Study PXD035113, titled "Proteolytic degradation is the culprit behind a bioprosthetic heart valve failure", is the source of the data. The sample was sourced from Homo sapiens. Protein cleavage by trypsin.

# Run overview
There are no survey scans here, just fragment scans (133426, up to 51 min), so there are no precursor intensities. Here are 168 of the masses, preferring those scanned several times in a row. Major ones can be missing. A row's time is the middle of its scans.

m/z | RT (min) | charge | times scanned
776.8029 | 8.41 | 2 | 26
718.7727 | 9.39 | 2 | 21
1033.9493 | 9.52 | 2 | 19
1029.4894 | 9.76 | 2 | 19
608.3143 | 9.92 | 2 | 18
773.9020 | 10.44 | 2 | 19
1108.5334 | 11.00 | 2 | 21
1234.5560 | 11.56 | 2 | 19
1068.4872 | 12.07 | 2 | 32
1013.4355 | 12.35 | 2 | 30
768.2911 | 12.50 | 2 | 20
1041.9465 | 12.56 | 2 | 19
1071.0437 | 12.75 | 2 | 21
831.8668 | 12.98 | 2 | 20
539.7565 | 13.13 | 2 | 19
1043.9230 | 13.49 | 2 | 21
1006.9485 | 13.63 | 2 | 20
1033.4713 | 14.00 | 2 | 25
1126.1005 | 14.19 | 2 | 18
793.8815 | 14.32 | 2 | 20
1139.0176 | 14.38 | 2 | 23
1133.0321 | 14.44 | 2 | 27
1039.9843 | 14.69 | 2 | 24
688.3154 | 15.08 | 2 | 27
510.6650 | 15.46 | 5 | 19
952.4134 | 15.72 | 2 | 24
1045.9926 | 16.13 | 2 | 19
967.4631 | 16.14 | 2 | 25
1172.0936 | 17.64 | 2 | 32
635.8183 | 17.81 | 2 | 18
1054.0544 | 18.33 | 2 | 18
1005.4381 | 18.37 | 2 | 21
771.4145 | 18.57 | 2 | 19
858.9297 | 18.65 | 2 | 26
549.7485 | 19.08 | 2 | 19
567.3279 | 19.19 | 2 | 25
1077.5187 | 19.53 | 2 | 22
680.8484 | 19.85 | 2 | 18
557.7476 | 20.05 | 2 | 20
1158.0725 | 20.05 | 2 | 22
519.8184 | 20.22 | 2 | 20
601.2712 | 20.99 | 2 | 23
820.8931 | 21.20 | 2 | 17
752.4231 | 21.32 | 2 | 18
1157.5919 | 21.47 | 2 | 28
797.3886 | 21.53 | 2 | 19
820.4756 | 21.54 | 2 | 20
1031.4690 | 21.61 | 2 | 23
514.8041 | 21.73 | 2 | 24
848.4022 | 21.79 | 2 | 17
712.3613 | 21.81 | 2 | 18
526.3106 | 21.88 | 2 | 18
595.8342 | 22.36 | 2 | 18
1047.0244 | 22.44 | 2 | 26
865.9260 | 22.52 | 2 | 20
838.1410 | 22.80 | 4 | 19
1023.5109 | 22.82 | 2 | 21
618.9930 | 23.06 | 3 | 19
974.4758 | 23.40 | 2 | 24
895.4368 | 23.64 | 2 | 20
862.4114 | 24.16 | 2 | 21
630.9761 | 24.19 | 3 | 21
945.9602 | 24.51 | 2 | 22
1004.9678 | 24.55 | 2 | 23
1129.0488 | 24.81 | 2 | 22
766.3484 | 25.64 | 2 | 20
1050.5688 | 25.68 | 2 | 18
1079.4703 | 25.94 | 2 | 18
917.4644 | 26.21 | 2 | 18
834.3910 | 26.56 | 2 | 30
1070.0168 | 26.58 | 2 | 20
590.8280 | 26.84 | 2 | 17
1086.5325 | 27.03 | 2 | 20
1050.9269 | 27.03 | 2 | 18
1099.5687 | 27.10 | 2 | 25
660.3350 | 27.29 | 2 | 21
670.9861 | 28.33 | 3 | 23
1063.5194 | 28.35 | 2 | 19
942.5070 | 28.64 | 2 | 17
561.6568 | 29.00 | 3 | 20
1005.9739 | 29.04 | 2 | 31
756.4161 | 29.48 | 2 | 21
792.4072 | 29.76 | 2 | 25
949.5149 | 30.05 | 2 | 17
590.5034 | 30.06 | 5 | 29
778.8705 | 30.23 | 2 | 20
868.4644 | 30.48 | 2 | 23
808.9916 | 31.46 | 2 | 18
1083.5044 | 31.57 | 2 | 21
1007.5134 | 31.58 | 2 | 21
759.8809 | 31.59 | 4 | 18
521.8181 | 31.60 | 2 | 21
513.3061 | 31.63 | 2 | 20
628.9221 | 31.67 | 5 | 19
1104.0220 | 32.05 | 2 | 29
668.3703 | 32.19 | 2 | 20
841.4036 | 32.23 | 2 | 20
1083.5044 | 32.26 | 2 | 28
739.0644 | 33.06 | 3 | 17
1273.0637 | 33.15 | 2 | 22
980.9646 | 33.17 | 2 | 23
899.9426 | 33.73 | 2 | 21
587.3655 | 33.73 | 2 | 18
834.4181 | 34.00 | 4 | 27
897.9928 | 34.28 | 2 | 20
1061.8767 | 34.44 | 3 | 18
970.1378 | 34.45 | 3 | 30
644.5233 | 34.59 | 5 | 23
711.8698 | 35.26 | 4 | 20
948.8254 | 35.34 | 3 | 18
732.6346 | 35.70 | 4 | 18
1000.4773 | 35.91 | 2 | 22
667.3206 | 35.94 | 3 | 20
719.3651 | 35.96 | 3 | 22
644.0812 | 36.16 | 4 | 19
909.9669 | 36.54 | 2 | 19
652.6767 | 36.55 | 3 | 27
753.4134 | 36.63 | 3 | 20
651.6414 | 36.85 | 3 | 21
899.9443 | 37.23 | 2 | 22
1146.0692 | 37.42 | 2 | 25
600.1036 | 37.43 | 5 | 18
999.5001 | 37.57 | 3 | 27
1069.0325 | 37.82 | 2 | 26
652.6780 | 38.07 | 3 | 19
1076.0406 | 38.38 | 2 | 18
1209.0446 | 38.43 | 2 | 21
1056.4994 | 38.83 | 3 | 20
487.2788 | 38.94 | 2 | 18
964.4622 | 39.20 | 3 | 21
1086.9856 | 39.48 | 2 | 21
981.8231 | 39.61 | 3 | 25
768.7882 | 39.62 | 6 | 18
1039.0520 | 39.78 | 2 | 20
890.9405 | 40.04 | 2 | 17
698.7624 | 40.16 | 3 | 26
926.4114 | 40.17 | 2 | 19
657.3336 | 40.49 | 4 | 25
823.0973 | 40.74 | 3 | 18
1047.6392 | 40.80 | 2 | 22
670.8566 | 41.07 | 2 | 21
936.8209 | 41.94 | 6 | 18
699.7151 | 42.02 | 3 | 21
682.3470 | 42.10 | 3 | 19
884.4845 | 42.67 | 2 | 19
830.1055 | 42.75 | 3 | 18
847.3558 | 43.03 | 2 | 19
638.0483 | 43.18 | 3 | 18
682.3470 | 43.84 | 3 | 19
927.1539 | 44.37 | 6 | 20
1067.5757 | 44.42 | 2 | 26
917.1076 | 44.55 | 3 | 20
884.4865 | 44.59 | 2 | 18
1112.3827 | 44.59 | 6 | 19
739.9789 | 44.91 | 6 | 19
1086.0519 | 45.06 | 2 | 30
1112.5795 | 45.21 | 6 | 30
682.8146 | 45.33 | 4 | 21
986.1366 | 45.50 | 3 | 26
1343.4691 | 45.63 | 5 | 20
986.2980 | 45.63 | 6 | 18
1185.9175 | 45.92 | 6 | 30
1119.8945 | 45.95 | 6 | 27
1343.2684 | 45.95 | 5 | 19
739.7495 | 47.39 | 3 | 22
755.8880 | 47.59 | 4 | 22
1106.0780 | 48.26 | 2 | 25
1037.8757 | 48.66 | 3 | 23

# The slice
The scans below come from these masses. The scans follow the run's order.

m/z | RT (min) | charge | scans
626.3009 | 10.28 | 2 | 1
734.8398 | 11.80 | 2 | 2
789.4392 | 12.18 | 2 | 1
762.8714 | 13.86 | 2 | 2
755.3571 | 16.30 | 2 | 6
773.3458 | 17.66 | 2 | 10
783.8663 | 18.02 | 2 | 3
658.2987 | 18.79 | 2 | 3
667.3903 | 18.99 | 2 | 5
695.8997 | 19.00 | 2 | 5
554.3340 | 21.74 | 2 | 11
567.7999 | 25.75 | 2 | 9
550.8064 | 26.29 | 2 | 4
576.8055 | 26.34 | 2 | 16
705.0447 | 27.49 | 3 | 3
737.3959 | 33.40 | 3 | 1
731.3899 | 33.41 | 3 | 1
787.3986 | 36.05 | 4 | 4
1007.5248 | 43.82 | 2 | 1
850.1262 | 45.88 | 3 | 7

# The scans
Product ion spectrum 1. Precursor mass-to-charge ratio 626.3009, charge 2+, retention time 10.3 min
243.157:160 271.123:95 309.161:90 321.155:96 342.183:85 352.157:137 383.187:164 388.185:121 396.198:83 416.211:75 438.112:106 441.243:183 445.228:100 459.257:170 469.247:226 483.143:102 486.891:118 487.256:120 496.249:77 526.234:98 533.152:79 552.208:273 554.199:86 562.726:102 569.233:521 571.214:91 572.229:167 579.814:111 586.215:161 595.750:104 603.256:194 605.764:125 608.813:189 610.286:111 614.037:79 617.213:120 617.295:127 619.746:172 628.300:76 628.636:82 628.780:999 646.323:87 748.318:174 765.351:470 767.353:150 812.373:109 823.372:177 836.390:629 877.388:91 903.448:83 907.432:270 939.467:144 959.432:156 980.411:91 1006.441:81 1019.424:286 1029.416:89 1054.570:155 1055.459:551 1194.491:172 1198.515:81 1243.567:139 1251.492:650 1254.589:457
Matched peaks: 836.390 y8, 569.233 y5, 765.351 y7, 552.208 y5-NH3, 907.432 y9, 469.247 b6-H2O, 748.318 y7-NH3, 459.257 a6, 383.187 y7^2+, 617.295 precursor-H2O^2+, 487.256 b6, 610.286 int. PVPSDN, 416.211 b5
Proposed peptide: VGTSAAPVPSDNH
Reliability: leaning, 70%
Also possible: none close

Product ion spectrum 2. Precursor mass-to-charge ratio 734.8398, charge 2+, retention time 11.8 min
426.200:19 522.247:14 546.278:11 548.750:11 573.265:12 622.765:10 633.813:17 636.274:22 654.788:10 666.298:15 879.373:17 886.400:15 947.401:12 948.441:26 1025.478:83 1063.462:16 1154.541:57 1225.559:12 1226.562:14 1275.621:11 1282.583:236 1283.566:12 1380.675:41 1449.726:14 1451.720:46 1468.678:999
Matched peaks: 1468.678 precursor, 1282.583 y11, 1025.478 y8, 1154.541 y9, 948.441 b9, 636.274 y5, 426.200 b5-H2O, 1063.462 b10, 1226.562 y10 13C, 1225.559 y10, 573.265 b6-H2O
Proposed peptide: SVGAEFNKDDC(cam)VK
Reliability: confident, 99%
Also possible: none close

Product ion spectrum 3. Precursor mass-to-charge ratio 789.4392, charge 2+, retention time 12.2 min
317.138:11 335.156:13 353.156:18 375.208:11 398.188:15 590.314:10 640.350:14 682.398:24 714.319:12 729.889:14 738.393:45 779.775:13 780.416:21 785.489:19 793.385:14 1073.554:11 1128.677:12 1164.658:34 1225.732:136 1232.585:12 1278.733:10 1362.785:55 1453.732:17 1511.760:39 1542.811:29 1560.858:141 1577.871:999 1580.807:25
Matched peaks: 1577.871 precursor, 1225.732 y11, 1362.785 y12, 785.489 y7, 353.156 b3, 793.385 b7, 1128.677 y10, 1073.554 b10-NH3
Proposed peptide: NTHPSQKPLSITVR
Reliability: fairly confident, 85%
Also possible: none close

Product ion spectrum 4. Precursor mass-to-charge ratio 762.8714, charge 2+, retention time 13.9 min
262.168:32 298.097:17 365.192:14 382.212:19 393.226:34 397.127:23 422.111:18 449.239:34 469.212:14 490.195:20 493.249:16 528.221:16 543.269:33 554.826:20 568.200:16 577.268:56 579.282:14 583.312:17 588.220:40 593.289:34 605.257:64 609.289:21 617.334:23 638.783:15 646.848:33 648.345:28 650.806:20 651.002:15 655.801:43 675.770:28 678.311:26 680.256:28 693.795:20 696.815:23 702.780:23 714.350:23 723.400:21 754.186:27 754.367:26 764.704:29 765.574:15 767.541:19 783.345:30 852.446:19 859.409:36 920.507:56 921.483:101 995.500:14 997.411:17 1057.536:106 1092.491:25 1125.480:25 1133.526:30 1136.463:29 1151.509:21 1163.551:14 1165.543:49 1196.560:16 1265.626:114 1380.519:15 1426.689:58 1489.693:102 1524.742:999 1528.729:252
Matched peaks: 1265.626 y11, 1057.536 y9, 605.257 b5, 393.226 y3, 754.367 precursor-NH3^2+, 609.289 y5
Proposed peptide: VC(cam)HAHPTLSEAFR
Reliability: fairly confident, 90%
Also possible: none close

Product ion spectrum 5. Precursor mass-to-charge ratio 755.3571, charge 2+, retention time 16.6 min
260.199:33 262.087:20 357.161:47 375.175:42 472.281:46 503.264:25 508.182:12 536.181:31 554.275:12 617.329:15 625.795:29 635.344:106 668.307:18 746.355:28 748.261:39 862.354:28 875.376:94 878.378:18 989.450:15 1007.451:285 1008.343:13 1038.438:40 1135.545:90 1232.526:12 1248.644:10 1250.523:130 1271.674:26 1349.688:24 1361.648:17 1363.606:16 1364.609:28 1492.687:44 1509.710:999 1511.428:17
Matched peaks: 1509.710 precursor, 1007.451 y8, 1250.523 b10, 635.344 y5, 875.376 b7, 1135.545 y9, 357.161 b3-H2O, 472.281 y4, 375.175 b3, 1038.438 b8, 748.261 int. PC(cam)DYPD, 260.199 y2, 536.181 int. PC(cam)DY, 746.355 precursor-H2O^2+, 503.264 b4, 1349.688 y11, 262.087 b2, 1363.606 b11, 989.450 y8-H2O, 617.329 y5-H2O, 1232.526 b10-H2O, 1248.644 y10
Proposed peptide: C(cam)TLKPC(cam)DYPDIK
Reliability: confident, 99%
Also possible: none close

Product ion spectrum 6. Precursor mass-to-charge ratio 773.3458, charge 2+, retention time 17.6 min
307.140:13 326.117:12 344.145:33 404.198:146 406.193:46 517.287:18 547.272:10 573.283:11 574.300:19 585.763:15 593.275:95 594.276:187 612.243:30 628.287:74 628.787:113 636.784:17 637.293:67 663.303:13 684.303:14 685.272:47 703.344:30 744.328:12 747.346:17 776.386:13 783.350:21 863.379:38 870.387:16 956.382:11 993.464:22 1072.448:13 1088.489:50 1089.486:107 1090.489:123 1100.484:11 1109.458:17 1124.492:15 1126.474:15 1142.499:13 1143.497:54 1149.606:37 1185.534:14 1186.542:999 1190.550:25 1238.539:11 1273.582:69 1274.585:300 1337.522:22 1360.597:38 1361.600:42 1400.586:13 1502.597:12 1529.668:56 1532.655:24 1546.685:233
Matched peaks: 404.198 y3, 628.787 y11-NH3^2+ 13C, 593.275 y10^2+, 628.287 y11-NH3^2+, 1088.489 y9, 863.379 y7, 703.344 y6, 574.300 y5, 517.287 y4, 636.784 y11^2+, 1124.492 b10-H2O, 1185.534 y10, 307.140 y2, 1142.499 b10
Proposed peptide: WSSPPQC(cam)EGLPC(cam)K
Reliability: confident, 99%
Also possible: none close

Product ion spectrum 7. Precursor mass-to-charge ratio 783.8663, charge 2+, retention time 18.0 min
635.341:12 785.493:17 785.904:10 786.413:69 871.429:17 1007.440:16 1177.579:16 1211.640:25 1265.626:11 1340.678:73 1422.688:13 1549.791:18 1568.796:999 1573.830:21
Matched peaks: 1007.440 y8, 635.341 y5
Proposed peptide: (cam)-C(cam)TLKPC(cam)DYPDIK
Reliability: doubtful, 20%
Also possible: C(cam)TLK(cam)PC(cam)DYPDIK, doubtful, 15%

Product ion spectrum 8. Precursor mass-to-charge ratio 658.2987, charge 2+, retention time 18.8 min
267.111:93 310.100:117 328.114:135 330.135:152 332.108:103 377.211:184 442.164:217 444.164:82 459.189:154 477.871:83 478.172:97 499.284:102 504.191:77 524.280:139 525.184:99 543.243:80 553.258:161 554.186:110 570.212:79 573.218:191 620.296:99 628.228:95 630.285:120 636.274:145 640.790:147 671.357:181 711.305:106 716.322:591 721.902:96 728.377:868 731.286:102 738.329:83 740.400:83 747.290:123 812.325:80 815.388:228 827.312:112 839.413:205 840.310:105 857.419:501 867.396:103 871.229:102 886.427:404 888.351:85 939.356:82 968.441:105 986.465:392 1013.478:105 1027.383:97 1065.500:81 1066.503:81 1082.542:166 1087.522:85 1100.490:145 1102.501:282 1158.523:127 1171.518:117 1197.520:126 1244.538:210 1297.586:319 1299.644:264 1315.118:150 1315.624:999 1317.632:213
Matched peaks: 728.377 y6, 857.419 y7, 986.465 y8, 442.164 b5-NH3, 839.413 y7-H2O, 377.211 y3, 671.357 y5, 459.189 b5, 330.135 b4, 1100.490 y9, 524.280 y4, 1197.520 y11-NH3, 968.441 y8-H2O, 628.228 b7-NH3, 570.212 b6-H2O
Proposed peptide: TGGNEEGFFTTR
Reliability: confident, 99%
Also possible: none close

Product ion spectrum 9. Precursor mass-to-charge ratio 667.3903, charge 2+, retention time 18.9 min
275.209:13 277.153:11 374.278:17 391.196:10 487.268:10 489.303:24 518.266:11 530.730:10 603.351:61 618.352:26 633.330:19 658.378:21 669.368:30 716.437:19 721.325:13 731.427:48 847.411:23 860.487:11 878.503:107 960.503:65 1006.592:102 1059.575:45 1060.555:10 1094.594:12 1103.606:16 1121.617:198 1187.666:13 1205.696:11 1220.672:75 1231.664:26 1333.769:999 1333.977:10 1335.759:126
Matched peaks: 1333.769 precursor, 1121.617 y9, 878.503 y7, 1006.592 y8, 1220.672 y10, 960.503 b8, 603.351 b5, 731.427 y6, 1059.575 b9, 618.352 y5, 489.303 y4, 658.378 precursor-H2O^2+, 716.437 b6, 374.278 y3, 1103.606 y9-H2O, 275.209 y2, 1187.666 b10, 860.487 y7-H2O, 391.196 int. DKF
Proposed peptide: LVDKFLEDVKK
Reliability: confident, 99%
Also possible: none close

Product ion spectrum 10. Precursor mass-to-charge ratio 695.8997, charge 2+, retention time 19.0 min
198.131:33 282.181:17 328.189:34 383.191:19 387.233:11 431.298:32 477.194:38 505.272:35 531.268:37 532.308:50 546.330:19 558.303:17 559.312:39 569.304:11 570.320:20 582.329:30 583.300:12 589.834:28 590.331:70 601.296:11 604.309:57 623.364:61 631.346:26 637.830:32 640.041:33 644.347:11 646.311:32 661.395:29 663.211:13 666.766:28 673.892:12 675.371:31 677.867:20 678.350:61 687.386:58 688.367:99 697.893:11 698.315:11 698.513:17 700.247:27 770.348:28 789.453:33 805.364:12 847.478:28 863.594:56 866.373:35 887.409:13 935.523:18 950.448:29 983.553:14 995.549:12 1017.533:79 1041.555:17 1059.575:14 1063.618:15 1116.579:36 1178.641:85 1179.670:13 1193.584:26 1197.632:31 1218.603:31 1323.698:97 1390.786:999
Relative to scan 9, this peptide measures about 57.02 Da heavier. Shared peaks include scan 9's b9. Moved by the same mass: that scan's y3 to 431.298, y4 to 546.330, y5 to 675.371, y7 to 935.523, y8 to 1063.618.
Matched peaks: 1178.641 y9, 687.386 precursor-NH3^2+, 532.308 y8^2+, 328.189 b3, 431.298 y3, 675.371 y5, 589.834 y9^2+, 546.330 y4, 935.523 y7, 1041.555 b9-H2O, 1063.618 y8, 1059.575 b9
Proposed peptide: LVDKFLEDVK(cam)K
Reliability: leaning, 65%
Also possible: none close

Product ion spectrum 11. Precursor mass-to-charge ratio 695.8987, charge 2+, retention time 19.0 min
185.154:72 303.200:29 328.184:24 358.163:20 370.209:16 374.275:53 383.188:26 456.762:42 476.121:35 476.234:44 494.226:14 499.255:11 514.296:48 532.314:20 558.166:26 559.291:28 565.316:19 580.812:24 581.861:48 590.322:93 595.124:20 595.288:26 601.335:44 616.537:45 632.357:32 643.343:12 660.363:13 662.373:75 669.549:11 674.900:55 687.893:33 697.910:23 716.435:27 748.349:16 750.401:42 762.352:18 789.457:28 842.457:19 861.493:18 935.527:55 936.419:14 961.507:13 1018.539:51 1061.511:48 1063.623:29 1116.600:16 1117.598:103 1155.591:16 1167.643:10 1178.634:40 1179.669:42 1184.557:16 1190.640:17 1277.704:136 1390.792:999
Matched peaks: 1390.792 precursor, 1277.704 y10, 935.527 y7, 374.275 y3, 1178.634 y9, 1063.623 y8, 716.435 b6, 328.184 b3, 580.812 y9-H2O^2+, 532.314 y8^2+, 1116.600 b9
Proposed peptide: LVDKFLE(cam)DVKK
Reliability: doubtful, 20%
Also possible: LVDKFLED(cam)VKK, doubtful, 20%

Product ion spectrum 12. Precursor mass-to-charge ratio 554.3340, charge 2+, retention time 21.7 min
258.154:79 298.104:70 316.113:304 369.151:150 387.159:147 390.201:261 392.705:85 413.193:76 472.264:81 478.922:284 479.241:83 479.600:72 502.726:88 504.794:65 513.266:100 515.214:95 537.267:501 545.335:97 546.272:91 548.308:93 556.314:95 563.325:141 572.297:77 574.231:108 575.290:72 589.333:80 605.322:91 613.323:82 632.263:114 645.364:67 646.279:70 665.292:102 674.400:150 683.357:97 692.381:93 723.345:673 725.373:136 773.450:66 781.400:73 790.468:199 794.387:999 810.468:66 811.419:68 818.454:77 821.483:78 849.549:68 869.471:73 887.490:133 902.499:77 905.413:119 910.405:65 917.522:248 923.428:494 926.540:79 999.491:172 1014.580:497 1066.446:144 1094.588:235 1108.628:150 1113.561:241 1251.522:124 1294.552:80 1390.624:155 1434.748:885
Matched peaks: no assignments
Proposed peptide: not identified

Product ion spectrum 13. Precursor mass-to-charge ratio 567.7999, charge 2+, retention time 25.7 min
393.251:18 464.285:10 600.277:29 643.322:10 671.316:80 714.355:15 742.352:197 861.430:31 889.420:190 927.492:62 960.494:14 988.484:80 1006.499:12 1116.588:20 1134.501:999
Matched peaks: 742.352 b8, 889.420 b9, 988.484 b10, 671.316 b7, 861.430 a9, 600.277 b6, 393.251 y3, 714.355 a8, 960.494 a10, 464.285 y4, 643.322 a7
Proposed peptide: QPSS(-h2o)AFAAFVK
Reliability: doubtful, 20%
Also possible: QPS(-h2o)SAFAAFVK, doubtful, 20%

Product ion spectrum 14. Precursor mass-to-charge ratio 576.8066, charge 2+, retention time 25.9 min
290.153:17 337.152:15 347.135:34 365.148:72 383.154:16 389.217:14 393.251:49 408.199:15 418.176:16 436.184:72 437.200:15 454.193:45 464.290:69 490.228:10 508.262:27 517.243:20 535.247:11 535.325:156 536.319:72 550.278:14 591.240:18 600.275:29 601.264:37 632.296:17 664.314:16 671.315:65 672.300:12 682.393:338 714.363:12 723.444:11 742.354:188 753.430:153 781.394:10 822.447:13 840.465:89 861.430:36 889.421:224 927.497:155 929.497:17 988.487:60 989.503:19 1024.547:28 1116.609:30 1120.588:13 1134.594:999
Matched peaks: 682.393 y6, 889.421 b9-H2O, 742.354 b8-H2O, 535.325 y5, 927.497 y9, 753.430 y7, 840.465 y8, 464.290 y4, 671.315 b7-H2O, 988.487 b10-H2O, 393.251 y3, 454.193 b5-NH3, 601.264 b6-NH3, 600.275 b6-H2O, 1024.547 y10, 290.153 int. AFA, 383.154 b4-NH3, 389.217 int. AAFV, 822.447 y8-H2O, 672.300 b7-NH3, 490.228 int. PSSAF
Proposed peptide: QPSSAFAAFVK
Reliability: confident, 99%
Also possible: none close

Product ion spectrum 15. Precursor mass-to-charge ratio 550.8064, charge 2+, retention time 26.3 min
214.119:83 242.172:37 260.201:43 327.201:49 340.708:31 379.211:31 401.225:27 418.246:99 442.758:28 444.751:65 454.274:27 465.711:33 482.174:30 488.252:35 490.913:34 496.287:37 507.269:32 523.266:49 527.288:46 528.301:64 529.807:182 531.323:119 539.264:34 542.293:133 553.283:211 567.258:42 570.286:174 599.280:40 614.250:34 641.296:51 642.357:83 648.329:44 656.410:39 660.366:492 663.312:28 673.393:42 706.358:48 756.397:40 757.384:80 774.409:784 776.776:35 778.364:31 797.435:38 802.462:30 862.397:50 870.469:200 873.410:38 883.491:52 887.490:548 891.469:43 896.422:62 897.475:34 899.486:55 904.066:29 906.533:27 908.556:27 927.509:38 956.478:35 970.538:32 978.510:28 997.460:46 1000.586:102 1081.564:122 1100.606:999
Matched peaks: 1100.606 precursor, 774.409 y6, 887.490 y7, 660.366 y5, 870.469 y7-NH3, 570.286 b5, 542.293 precursor-NH3^2+, 531.323 y4, 1000.586 y8, 418.246 y3, 214.119 b2, 642.357 y5-H2O, 757.384 y6-NH3, 327.201 b3, 756.397 y6-H2O
Proposed peptide: (carb)-GILNEIKDR
Reliability: fairly confident, 85%
Also possible: none close

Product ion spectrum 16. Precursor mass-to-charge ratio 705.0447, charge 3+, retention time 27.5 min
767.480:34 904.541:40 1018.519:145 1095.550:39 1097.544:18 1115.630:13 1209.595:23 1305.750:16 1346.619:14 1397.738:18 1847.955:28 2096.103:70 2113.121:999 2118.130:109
Matched peaks: 2113.121 precursor, 904.541 b7, 1095.550 y10, 767.480 b6, 1847.955 b16-H2O, 1209.595 y11, 1115.630 b9
Proposed peptide: (cam)-VRVELLHNPAFC(cam)SLATTK
Reliability: doubtful, 30%
Also possible: VRVE(cam)LLHNPAFC(cam)SLATTK, doubtful, 5%

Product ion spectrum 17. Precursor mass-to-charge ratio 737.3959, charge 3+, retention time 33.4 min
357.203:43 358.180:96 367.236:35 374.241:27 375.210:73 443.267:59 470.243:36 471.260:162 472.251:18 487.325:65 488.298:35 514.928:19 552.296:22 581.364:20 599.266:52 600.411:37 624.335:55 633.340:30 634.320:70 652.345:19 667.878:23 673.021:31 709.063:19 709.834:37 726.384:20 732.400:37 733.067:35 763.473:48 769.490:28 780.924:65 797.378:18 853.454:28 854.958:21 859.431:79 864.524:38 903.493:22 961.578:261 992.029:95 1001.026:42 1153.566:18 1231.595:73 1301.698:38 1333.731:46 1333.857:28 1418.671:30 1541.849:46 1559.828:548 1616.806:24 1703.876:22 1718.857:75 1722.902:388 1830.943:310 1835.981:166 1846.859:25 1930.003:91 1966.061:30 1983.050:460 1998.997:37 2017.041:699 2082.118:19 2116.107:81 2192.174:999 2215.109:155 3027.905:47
Matched peaks: 1559.828 y13, 1983.050 y16, 1722.902 y14, 961.578 y8, 1835.981 y15, 471.260 b4-NH3, 358.180 b3-NH3, 992.029 y16^2+, 859.431 b7-H2O, 1231.595 b10-H2O, 634.320 b5-NH3, 487.325 y4, 599.266 int. PEKDE, 763.473 y6, 1333.731 y11, 864.524 y7, 600.411 y5, 633.340 b5-H2O, 374.241 y3, 2082.118 y17, 797.378 b13-NH3^2+
Proposed peptide: QVFLYPEKDEPTYILNIK
Reliability: confident, 99%
Also possible: none close

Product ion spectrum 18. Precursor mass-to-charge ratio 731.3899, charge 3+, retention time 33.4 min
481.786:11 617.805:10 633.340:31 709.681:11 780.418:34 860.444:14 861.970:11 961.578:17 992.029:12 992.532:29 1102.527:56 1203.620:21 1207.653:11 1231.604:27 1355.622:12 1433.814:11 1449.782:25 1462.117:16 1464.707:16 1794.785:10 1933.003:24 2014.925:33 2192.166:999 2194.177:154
Matched peaks: no assignments
Proposed peptide: unknown

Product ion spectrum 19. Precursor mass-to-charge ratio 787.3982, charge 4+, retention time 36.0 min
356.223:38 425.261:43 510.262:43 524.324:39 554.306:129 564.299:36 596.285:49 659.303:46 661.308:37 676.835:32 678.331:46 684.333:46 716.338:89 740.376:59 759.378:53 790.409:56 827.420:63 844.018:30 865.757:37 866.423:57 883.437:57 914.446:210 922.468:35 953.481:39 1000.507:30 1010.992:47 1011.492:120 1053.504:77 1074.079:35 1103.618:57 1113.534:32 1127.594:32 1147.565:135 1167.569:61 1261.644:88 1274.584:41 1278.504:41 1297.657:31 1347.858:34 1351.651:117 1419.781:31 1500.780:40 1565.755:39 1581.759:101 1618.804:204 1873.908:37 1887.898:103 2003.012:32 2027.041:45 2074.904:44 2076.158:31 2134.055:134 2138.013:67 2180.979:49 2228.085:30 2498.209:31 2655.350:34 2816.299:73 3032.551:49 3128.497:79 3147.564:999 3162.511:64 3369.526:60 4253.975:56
Matched peaks: 914.446 y7, 1147.565 b11, 2134.055 b19, 554.306 y4, 1887.898 b17-H2O, 827.420 y6, 740.376 y5, 759.378 b14^2+, 1010.992 b18^2+, 425.261 y3, 510.262 b10^2+, 953.481 b17^2+, 865.757 y22^3+, 922.468 b9, 676.835 y11-H2O^2+, 2498.209 y21, 1000.507 y16^2+
Proposed peptide: LTLSHPSDAPQIQEMKEDLVSSWEHIR
Reliability: confident, 99%
Also possible: none close

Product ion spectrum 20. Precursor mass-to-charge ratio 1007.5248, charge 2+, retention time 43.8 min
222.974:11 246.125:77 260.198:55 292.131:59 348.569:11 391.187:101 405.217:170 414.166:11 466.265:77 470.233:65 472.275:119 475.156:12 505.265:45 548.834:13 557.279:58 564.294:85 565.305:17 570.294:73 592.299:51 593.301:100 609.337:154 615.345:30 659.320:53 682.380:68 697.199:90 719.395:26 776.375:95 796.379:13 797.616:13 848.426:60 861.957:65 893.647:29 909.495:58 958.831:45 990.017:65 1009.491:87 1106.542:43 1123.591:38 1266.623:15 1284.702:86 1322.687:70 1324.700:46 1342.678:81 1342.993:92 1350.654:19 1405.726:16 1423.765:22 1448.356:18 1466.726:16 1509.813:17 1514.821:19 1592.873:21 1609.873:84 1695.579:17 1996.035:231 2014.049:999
Matched peaks: 2014.049 precursor, 405.217 b3, 609.337 y5, 472.275 y4, 776.375 b6-NH3, 1322.687 y11, 861.957 y14^2+, 292.131 b2, 260.198 y2, 592.299 y5-NH3, 1106.542 b9, 1423.765 y12, 1405.726 b11
Proposed peptide: YQIWTTVVDWIHPDLK
Reliability: confident, 99%
Also possible: none close

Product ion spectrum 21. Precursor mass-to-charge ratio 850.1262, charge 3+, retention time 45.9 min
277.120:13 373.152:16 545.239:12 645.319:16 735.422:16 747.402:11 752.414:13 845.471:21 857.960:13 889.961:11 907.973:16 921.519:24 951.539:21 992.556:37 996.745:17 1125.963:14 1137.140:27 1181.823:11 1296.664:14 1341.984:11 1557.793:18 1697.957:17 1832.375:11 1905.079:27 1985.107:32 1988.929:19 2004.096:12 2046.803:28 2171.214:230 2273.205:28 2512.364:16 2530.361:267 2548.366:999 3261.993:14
Matched peaks: 2548.366 precursor, 2171.214 y21, 992.556 y10, 1985.107 y19-H2O, 921.519 y9, 645.319 b6, 735.422 y7, 1296.664 b12, 857.960 b16^2+, 277.120 b2
Proposed peptide: EFTPAVHASLDKFLASVSTVLTSK
Reliability: fairly confident, 90%
Also possible: none close

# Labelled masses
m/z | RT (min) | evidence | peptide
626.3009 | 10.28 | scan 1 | VGTSAAPVPSDNH (uncertain)
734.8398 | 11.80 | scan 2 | SVGAEFNKDDC(cam)VK
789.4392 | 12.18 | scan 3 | NTHPSQKPLSITVR
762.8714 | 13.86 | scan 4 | VC(cam)HAHPTLSEAFR
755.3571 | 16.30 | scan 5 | C(cam)TLKPC(cam)DYPDIK
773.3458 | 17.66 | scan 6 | WSSPPQC(cam)EGLPC(cam)K
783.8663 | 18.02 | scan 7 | (cam)-C(cam)TLKPC(cam)DYPDIK (only a guess)
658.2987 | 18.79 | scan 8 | TGGNEEGFFTTR
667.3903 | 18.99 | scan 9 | LVDKFLEDVKK
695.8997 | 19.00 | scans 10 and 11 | LVDKFLEDVK(cam)K (uncertain)
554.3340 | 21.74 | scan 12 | unlabelled
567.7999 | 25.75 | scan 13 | QPSS(-h2o)AFAAFVK (only a guess)
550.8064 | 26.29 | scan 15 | (carb)-GILNEIKDR
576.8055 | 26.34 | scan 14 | QPSSAFAAFVK
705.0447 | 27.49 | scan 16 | (cam)-VRVELLHNPAFC(cam)SLATTK (only a guess)
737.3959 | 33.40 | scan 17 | QVFLYPEKDEPTYILNIK
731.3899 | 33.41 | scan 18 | unlabelled
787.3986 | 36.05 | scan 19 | LTLSHPSDAPQIQEMKEDLVSSWEHIR
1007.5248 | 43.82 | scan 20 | YQIWTTVVDWIHPDLK
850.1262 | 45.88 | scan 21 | EFTPAVHASLDKFLASVSTVLTSK